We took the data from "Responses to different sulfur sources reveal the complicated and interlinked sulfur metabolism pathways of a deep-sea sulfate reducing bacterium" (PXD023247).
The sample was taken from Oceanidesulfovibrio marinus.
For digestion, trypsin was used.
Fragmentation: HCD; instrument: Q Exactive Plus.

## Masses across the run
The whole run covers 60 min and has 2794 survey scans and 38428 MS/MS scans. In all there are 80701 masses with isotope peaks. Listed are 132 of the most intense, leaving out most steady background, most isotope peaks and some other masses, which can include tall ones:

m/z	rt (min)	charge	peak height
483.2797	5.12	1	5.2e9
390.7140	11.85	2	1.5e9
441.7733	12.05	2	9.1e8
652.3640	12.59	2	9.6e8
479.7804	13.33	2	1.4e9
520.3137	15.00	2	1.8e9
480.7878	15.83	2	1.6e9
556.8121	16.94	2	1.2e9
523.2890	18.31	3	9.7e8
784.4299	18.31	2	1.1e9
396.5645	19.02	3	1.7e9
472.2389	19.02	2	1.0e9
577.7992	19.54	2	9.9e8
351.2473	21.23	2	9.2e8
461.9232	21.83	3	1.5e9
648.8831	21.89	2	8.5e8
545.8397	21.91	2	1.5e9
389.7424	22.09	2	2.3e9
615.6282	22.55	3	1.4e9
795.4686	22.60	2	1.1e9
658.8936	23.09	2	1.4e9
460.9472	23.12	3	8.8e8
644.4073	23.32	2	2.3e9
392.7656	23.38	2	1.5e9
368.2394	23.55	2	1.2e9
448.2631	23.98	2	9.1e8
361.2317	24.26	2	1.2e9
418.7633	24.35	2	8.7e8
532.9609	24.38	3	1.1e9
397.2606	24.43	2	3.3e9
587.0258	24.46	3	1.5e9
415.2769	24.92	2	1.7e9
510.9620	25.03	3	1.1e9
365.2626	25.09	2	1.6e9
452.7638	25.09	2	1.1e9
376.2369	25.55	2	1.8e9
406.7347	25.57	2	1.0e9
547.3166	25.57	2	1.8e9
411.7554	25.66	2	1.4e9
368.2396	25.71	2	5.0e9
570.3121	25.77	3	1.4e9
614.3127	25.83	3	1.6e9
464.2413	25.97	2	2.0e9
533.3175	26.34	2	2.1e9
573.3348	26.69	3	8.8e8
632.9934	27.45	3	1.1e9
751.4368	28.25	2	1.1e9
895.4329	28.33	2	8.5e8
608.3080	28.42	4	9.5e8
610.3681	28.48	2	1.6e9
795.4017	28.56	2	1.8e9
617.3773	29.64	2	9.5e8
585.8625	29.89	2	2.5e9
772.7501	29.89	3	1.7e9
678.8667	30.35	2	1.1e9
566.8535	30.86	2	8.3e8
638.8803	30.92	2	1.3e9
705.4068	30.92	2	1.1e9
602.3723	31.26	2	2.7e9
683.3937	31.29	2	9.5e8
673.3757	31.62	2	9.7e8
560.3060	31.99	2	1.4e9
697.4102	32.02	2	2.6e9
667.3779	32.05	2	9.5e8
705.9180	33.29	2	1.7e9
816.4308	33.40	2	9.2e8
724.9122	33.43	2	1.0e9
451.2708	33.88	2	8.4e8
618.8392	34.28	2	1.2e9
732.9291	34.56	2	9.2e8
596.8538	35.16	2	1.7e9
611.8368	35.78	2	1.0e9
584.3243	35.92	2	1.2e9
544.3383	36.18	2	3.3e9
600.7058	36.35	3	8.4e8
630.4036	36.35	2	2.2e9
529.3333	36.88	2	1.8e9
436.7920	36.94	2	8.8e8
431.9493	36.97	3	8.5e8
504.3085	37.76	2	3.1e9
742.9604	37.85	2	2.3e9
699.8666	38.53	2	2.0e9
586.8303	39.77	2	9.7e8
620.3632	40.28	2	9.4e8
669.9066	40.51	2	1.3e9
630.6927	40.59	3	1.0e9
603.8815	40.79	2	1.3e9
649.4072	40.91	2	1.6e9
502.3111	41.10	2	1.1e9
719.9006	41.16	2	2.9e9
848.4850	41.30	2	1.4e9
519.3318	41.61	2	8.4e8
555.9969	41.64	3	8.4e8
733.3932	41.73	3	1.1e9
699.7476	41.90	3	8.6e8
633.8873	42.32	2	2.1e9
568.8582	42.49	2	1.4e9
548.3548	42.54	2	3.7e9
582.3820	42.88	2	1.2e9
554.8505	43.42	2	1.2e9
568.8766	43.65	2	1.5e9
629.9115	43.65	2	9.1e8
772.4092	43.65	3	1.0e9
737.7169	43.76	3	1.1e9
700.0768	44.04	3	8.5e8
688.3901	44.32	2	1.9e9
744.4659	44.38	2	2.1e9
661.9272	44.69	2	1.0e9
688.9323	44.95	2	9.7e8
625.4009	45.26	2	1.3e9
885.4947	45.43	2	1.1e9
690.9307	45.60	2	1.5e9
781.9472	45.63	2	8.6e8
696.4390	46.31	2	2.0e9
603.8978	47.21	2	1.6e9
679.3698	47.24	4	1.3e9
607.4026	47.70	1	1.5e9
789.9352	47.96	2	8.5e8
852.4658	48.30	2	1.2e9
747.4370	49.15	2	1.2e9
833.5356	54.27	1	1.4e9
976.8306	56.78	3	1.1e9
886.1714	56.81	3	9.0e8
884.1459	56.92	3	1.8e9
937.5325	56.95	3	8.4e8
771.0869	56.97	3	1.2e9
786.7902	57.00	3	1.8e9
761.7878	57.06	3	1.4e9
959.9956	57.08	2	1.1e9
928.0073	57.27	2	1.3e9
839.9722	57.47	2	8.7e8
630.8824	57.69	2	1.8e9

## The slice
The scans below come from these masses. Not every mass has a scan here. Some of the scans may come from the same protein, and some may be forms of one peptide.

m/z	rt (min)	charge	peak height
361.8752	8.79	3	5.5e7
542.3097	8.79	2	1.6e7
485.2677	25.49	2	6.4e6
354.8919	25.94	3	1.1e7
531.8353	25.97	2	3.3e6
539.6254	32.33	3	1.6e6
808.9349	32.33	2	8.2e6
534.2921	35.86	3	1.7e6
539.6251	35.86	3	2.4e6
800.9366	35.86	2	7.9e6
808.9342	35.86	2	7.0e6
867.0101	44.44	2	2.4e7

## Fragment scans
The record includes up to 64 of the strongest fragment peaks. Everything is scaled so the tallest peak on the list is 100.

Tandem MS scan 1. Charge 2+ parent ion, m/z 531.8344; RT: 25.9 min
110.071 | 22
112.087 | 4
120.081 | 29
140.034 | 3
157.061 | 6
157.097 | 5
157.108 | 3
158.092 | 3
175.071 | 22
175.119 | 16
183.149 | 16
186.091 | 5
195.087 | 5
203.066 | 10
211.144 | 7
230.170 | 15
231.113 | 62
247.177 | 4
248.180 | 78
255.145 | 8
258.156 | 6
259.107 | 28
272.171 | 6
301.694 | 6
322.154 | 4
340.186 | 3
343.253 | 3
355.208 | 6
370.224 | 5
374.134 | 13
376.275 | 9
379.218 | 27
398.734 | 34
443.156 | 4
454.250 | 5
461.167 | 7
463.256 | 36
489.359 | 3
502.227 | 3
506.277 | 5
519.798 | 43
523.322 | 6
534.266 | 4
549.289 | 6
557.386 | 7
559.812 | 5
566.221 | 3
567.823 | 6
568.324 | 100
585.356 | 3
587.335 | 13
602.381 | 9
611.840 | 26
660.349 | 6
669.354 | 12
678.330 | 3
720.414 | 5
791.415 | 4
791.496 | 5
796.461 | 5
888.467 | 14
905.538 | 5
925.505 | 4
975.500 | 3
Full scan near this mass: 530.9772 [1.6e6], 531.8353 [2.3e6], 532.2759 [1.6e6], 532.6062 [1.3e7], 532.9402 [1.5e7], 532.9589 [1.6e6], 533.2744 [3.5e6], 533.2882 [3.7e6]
Call: (tmt)-LTLPHPR (90%)
Source protein: 2-amino-4-hydroxy-6-hydroxymethyldihydropteridine pyrophosphokinase (folK, A0ABX6NEB8)
Annotation: 110.071 is imm(H); 112.087 is imm(R-NH3); 157.108 is y1-H2O+; 158.092 is y1-NH3+; 175.119 is y1+; 230.170 is cleaved tag; 255.145 is y2-NH3+; 272.171 is y2+; 343.253 is b1+; 523.322 is precursor-NH3++; 557.386 is b3+; 720.414 is y6+; 791.496 is b5+

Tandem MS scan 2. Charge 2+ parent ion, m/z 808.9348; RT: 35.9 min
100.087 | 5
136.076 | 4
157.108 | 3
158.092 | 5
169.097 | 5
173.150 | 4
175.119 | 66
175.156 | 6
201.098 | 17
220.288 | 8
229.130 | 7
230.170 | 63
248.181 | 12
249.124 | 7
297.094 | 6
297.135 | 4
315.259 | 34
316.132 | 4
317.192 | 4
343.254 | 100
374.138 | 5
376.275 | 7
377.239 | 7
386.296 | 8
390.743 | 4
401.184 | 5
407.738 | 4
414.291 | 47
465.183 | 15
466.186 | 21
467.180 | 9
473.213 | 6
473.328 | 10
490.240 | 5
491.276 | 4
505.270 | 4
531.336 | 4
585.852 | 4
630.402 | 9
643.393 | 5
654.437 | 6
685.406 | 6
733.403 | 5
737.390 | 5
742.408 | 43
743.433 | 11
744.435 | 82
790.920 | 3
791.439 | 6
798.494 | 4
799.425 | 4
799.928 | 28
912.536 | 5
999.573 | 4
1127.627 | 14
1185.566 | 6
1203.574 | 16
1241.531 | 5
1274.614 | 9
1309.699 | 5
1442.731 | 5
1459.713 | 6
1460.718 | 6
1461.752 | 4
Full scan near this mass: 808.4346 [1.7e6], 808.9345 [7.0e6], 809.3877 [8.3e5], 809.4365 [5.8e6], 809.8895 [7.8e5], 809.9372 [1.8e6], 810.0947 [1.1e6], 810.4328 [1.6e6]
Call: (tmt)-LAPSSLNSQPW(diox)R (90%)
Source protein: Nitroreductase domain-containing protein (DQK91_16410, A0A6P1ZDI9)
Annotation: 157.108 is y1-H2O+; 158.092 is y1-NH3+; 169.097 is int(AP); 175.119 is y1+; 230.170 is cleaved tag; 315.259 is a1+; 316.132 is int(PW(diox)); 343.254 is b1+; 386.296 is a2+; 401.184 is y6-H2O++; 414.291 is b2+; 473.213 is y3-NH3+; 490.240 is y3+; 685.406 is b5+; 798.494 is b6+; 799.928 is precursor-H2O++; 912.536 is b7+; 999.573 is b8+; 1127.627 is b9+; 1185.566 is y10-H2O+; 1203.574 is y10+; 1274.614 is y11+

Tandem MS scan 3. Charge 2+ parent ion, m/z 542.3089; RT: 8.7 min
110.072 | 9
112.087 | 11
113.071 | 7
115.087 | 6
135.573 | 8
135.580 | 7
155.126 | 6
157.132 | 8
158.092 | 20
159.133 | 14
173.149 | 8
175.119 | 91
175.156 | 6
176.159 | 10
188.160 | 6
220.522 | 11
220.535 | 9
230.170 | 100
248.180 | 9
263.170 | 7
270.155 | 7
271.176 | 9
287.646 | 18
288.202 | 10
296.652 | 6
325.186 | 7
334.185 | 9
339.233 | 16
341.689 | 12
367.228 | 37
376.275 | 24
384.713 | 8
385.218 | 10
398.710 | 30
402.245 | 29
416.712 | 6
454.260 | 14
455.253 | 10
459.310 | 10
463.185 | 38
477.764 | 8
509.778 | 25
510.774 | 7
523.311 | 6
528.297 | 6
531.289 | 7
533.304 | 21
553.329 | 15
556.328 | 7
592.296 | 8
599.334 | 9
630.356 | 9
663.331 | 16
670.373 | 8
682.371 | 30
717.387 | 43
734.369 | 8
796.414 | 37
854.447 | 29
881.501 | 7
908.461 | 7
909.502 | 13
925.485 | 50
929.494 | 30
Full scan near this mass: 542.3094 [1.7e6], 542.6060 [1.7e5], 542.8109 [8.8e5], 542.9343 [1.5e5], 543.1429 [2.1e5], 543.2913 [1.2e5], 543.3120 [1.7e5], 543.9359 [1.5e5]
Call: (tmt)-HSVENLR (99%)
Source protein: Formyltetrahydrofolate deformylase (purU, A0A6P1ZM78)
Annotation: 110.072 is imm(H); 112.087 is imm(R-NH3); 158.092 is y1-NH3+; 175.119 is y1+; 230.170 is cleaved tag; 271.176 is y2-NH3+; 288.202 is y2+; 339.233 is a1+; 341.689 is b4++; 367.228 is b1+; 385.218 is y3-NH3+; 398.710 is b5++; 402.245 is y3+; 454.260 is b2+; 455.253 is b6++; 531.289 is y4+; 533.304 is precursor-H2O++; 553.329 is b3+; 630.356 is y5+; 682.371 is b4+; 717.387 is y6+; 796.414 is b5+; 881.501 is a6+; 909.502 is b6+

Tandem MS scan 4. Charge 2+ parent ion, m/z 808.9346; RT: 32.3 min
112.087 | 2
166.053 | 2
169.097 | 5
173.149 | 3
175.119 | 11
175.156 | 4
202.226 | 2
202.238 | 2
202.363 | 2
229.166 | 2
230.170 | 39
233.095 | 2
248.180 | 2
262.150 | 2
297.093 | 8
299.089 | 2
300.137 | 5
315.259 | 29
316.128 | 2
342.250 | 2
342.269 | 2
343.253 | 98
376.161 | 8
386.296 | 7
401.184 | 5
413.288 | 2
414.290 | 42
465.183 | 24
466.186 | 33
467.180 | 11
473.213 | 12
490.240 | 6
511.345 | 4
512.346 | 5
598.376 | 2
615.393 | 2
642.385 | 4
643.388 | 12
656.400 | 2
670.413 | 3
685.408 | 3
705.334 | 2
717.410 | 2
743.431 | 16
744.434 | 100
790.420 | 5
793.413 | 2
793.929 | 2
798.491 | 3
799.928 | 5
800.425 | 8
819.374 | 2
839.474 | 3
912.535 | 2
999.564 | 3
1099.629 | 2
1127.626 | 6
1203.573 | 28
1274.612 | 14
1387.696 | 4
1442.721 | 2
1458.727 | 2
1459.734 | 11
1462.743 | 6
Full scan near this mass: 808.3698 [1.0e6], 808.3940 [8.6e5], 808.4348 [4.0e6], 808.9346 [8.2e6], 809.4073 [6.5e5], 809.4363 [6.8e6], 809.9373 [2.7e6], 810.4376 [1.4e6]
Same precursor as scan 2, but 4 min earlier. The peaks in common include scan 2's b6+, b7+, b8+, b9+, y1+, y3+, y10+ and y11+.
Call: (tmt)-LAPSSLNSQPW(diox)R (90%)
Source protein: Nitroreductase domain-containing protein (DQK91_16410, A0A6P1ZDI9)
Annotation: 112.087 is imm(R-NH3); 169.097 is int(AP); 175.119 is y1+; 230.170 is cleaved tag; 315.259 is a1+; 316.128 is int(PW(diox)); 343.253 is b1+; 376.161 is y2-NH3+; 386.296 is a2+; 401.184 is y6-H2O++; 414.290 is b2+; 473.213 is y3-NH3+; 490.240 is y3+; 511.345 is b3+; 598.376 is b4+; 685.408 is b5+; 705.334 is y5+; 798.491 is b6+; 799.928 is precursor-H2O++; 800.425 is precursor-NH3++; 819.374 is y6+; 912.535 is b7+; 999.564 is b8+; 1099.629 is a9+; 1127.626 is b9+; 1203.573 is y10+; 1274.612 is y11+

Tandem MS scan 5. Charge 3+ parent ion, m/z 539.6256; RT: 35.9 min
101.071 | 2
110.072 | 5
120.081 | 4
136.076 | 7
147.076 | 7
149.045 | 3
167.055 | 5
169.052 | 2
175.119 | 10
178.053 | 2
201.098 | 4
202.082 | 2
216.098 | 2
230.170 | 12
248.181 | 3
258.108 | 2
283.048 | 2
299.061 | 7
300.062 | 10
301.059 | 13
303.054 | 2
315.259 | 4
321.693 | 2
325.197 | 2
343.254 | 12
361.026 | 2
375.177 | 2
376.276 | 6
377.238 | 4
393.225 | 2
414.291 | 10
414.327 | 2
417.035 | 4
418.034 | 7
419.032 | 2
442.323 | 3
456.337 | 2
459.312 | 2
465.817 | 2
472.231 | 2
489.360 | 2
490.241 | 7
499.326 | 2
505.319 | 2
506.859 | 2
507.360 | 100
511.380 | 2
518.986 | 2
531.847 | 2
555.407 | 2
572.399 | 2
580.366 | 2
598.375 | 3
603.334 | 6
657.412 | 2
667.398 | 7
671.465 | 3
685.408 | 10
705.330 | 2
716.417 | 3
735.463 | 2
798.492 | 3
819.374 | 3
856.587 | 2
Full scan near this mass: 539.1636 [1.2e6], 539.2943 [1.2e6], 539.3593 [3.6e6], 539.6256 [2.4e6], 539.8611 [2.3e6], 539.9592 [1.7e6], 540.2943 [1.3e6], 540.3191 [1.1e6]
Same neutral mass as scan 2, in a different charge state and at about the same time. Shared peaks include that scan's b1+, b2+, b5+, b6+, y1+ and y3+.
Call: (tmt)-LAPSSLNSQPW(diox)R (90%)
Source protein: Nitroreductase domain-containing protein (DQK91_16410, A0A6P1ZDI9)
Annotation: 101.071 is imm(Q); 175.119 is y1+; 230.170 is cleaved tag; 315.259 is a1+; 343.254 is b1+; 375.177 is y2-H2O+; 414.291 is b2+; 472.231 is y3-H2O+; 490.241 is y3+; 580.366 is b4-H2O+; 598.375 is b4+; 657.412 is a5+; 667.398 is b5-H2O+; 685.408 is b5+; 705.330 is y5+; 798.492 is b6+; 819.374 is y6+

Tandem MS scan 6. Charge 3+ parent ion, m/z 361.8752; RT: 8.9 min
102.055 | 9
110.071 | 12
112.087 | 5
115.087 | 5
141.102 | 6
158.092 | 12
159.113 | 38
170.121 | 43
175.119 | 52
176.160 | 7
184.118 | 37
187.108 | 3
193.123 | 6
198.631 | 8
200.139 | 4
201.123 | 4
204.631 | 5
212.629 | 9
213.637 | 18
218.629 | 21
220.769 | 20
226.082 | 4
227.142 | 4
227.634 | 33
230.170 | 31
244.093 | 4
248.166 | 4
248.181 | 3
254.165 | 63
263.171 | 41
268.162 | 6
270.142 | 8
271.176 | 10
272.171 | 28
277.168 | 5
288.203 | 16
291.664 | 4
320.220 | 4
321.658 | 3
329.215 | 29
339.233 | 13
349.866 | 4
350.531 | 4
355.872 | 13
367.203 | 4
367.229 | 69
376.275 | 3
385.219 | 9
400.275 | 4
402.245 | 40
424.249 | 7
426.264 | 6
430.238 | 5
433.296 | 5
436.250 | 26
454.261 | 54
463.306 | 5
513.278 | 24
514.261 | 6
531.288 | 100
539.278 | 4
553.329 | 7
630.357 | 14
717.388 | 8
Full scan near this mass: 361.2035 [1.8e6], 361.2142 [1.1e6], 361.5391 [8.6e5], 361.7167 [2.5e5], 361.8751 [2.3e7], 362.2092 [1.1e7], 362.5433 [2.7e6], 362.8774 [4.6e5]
Same neutral mass as scan 3, in a different charge state and at about the same time. Recurring here: scan 3's b2+, b3+, y1+, y2+, y3+, y4+, y5+ and y6+.
Call: (tmt)-HSVENLR (99%)
Source protein: Formyltetrahydrofolate deformylase (purU, A0A6P1ZM78)
Annotation: 102.055 is imm(E); 110.071 is imm(H); 112.087 is imm(R-NH3); 158.092 is y1-NH3+; 159.113 is int(SV-CO); 175.119 is y1+; 184.118 is b1++; 187.108 is int(SV); 218.629 is b2-H2O++; 226.082 is int(EN-H2O); 227.634 is b2++; 230.170 is cleaved tag; 244.093 is int(EN); 268.162 is b3-H2O++; 271.176 is y2-NH3+; 277.168 is b3++; 288.203 is y2+; 339.233 is a1+; 355.872 is precursor-H2O+++; 367.229 is b1+; 385.219 is y3-NH3+; 402.245 is y3+; 426.264 is a2+; 436.250 is b2-H2O+; 454.261 is b2+; 513.278 is y4-H2O+; 514.261 is y4-NH3+; 531.288 is y4+; 553.329 is b3+; 630.357 is y5+; 717.388 is y6+

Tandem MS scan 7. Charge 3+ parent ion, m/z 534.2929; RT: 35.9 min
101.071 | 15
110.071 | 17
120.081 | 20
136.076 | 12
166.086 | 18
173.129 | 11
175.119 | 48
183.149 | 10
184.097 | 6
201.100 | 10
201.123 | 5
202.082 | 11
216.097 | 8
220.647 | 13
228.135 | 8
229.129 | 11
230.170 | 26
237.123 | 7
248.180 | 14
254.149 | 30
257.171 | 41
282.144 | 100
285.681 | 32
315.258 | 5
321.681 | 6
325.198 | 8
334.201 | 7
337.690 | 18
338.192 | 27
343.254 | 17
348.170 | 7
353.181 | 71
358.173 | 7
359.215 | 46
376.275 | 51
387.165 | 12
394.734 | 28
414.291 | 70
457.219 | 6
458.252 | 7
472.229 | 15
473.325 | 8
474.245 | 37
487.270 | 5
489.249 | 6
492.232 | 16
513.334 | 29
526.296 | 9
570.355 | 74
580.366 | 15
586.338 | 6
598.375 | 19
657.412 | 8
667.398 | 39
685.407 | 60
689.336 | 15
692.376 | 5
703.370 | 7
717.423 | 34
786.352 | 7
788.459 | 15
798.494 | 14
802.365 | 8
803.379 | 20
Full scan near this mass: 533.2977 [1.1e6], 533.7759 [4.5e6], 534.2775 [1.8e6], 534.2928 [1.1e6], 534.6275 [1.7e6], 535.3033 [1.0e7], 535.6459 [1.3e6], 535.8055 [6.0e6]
Compared with scan 4, the neutral mass is about 16.00 Da lighter. Shared peaks include scan 4's b1+, b2+, b4+, b5+, b6+ and y1+. Shifted by that mass: that scan's y3+ to 474.245, y5+ to 689.336, y6+ to 803.379.
Call: (tmt)-LAPSSLNSQPW(ox)R (70%)
Source protein: Nitroreductase domain-containing protein (DQK91_16410, A0A6P1ZDI9), if the peptide is right
Annotation: 101.071 is imm(Q); 175.119 is y1+; 230.170 is cleaved tag; 315.258 is a1+; 343.254 is b1+; 414.291 is b2+; 457.219 is y3-NH3+; 474.245 is y3+; 580.366 is b4-H2O+; 598.375 is b4+; 657.412 is a5+; 667.398 is b5-H2O+; 685.407 is b5+; 689.336 is y5+; 786.352 is y6-NH3+; 798.494 is b6+; 803.379 is y6+

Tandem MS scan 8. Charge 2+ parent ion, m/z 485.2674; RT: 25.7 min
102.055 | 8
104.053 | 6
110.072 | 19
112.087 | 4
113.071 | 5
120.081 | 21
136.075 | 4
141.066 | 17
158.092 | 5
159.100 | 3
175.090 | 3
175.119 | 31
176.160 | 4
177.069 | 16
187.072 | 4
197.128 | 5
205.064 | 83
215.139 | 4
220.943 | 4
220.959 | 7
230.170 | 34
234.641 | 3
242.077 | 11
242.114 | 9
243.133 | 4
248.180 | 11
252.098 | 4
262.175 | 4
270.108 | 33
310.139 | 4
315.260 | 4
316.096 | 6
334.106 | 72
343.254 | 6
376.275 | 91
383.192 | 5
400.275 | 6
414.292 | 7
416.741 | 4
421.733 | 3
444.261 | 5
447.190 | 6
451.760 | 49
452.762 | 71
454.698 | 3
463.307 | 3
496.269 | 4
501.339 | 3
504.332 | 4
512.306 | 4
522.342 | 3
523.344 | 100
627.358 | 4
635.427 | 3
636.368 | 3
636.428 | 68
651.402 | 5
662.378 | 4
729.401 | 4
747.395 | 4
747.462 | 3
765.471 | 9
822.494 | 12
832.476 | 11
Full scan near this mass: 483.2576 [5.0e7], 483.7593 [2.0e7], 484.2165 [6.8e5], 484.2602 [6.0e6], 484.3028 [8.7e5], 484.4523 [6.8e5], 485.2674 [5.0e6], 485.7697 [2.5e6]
Call: not identified

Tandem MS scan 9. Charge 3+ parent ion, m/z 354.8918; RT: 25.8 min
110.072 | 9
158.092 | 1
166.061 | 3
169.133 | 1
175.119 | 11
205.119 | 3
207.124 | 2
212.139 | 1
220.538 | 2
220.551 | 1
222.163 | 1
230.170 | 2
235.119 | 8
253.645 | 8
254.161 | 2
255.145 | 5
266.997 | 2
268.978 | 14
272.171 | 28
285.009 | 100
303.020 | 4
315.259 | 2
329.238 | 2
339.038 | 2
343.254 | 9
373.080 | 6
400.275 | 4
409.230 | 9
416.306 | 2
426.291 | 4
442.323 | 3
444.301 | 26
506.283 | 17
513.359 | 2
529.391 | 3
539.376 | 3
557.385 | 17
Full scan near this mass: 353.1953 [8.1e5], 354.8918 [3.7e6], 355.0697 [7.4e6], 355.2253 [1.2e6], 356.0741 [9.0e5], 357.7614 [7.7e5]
Same neutral mass as scan 1, at another charge and at about the same time. Recurring here: that scan's b1+, b3+, y1+ and y2+.
Call: (tmt)-LTLPHPR (99%)
Source protein: 2-amino-4-hydroxy-6-hydroxymethyldihydropteridine pyrophosphokinase (folK, A0ABX6NEB8)
Annotation: 110.072 is imm(H); 158.092 is y1-NH3+; 175.119 is y1+; 205.119 is y3++; 207.124 is int(PH-CO); 230.170 is cleaved tag; 235.119 is int(PH); 253.645 is y4++; 254.161 is y2-H2O+; 255.145 is y2-NH3+; 272.171 is y2+; 315.259 is a1+; 343.254 is b1+; 409.230 is y3+; 416.306 is a2+; 426.291 is b2-H2O+; 444.301 is b2+; 506.283 is y4+; 529.391 is a3+; 539.376 is b3-H2O+; 557.385 is b3+

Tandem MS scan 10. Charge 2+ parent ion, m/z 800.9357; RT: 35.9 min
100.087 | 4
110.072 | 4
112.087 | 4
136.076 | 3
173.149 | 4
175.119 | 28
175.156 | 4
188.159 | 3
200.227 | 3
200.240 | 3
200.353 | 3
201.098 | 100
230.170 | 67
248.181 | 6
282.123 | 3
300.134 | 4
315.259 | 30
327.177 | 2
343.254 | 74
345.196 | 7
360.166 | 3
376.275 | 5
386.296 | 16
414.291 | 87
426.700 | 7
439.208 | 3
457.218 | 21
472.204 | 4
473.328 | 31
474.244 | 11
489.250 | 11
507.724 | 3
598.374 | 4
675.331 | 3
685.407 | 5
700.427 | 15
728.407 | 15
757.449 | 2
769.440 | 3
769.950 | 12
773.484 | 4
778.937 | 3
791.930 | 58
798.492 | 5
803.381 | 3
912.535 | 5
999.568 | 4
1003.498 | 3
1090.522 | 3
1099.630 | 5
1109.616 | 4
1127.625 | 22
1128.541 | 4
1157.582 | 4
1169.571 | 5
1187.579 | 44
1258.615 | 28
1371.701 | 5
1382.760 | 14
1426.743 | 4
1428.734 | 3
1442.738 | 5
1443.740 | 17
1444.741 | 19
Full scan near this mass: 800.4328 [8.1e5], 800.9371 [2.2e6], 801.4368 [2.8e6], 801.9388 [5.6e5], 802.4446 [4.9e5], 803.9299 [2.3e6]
Against scan 4, this peptide measures about 16.00 Da lighter. Shared peaks include that scan's b2+, b4+, b5+, b6+, b7+, b8+, b9+ and y1+. Shifted by that mass: scan 4's y3+ to 474.244, y6+ to 803.381, y10+ to 1187.579, y11+ to 1258.615.
Call: (tmt)-LAPSSLNSQPW(ox)R (75%)
Source protein: Nitroreductase domain-containing protein (DQK91_16410, A0A6P1ZDI9), if the peptide is right
Annotation: 112.087 is imm(R-NH3); 175.119 is y1+; 230.170 is cleaved tag; 300.134 is int(PW(ox)); 315.259 is a1+; 343.254 is b1+; 360.166 is y2-NH3+; 386.296 is a2+; 414.291 is b2+; 457.218 is y3-NH3+; 474.244 is y3+; 598.374 is b4+; 685.407 is b5+; 791.930 is precursor-H2O++; 798.492 is b6+; 803.381 is y6+; 912.535 is b7+; 999.568 is b8+; 1003.498 is y8+; 1090.522 is y9+; 1099.630 is a9+; 1109.616 is b9-H2O+; 1127.625 is b9+; 1169.571 is y10-H2O+; 1187.579 is y10+; 1258.615 is y11+; 1426.743 is b11+

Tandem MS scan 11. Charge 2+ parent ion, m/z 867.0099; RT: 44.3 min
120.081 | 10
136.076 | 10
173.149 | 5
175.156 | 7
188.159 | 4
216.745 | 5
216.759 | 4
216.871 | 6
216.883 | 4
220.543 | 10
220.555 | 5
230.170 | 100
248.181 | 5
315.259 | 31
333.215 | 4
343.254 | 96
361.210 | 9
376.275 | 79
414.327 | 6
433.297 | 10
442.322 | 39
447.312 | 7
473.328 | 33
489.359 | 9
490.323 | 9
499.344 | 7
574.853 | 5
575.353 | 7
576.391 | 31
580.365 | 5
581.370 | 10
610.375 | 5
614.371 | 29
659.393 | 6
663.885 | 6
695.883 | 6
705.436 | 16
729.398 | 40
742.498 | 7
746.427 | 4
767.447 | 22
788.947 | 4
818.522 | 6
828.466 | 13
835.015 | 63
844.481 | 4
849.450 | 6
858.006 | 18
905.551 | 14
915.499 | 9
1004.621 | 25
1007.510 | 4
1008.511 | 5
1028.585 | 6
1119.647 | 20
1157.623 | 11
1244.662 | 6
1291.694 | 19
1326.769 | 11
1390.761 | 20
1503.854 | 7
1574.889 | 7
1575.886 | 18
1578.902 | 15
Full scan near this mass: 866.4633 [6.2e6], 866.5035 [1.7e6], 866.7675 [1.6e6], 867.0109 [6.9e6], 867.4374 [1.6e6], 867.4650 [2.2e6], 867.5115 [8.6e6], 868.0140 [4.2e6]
Call: (tmt)-LVGDDVSIESIK(tmt) (99%)
Source protein: Thioredoxin (DQK91_08090, A0A6P1ZHM6)
Annotation: 230.170 is cleaved tag; 315.259 is a1+; 343.254 is b1+; 376.275 is y1+; 414.327 is a2+; 442.322 is b2+; 489.359 is y2+; 499.344 is b3+; 576.391 is y3+; 614.371 is b4+; 695.883 is y11++; 705.436 is y4+; 729.398 is b5+; 818.522 is y5+; 828.466 is b6+; 858.006 is precursor-H2O++; 905.551 is y6+; 915.499 is b7+; 1004.621 is y7+; 1028.585 is b8+; 1119.647 is y8+; 1157.623 is b9+; 1244.662 is b10+; 1291.694 is y10+; 1390.761 is y11+

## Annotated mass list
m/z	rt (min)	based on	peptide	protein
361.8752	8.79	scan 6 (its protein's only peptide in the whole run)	(tmt)-HSVENLR	purU (rests on one peptide)
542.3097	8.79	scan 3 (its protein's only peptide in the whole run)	(tmt)-HSVENLR	purU (rests on one peptide)
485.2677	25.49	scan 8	unassigned	-
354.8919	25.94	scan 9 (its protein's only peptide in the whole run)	(tmt)-LTLPHPR	folK (rests on one peptide)
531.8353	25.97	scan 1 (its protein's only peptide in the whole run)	(tmt)-LTLPHPR	folK (rests on one peptide)
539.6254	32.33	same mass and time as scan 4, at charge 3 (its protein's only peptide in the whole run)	(tmt)-LAPSSLNSQPW(diox)R	Nitroreductase domain-containing protein (A0A6P1ZDI9) (rests on one peptide)
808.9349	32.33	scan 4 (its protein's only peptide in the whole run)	(tmt)-LAPSSLNSQPW(diox)R	Nitroreductase domain-containing protein (A0A6P1ZDI9) (rests on one peptide)
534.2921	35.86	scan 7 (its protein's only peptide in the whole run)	(tmt)-LAPSSLNSQPW(ox)R (uncertain)	Nitroreductase domain-containing protein (A0A6P1ZDI9), if the peptide is right (rests on one peptide)
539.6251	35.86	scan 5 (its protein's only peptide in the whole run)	(tmt)-LAPSSLNSQPW(diox)R	Nitroreductase domain-containing protein (A0A6P1ZDI9) (rests on one peptide)
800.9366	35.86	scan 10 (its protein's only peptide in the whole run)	(tmt)-LAPSSLNSQPW(ox)R (uncertain)	Nitroreductase domain-containing protein (A0A6P1ZDI9), if the peptide is right (rests on one peptide)
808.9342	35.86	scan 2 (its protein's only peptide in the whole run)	(tmt)-LAPSSLNSQPW(diox)R	Nitroreductase domain-containing protein (A0A6P1ZDI9) (rests on one peptide)
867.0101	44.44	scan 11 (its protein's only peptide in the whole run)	(tmt)-LVGDDVSIESIK(tmt)	Thioredoxin (A0A6P1ZHM6) (rests on one peptide)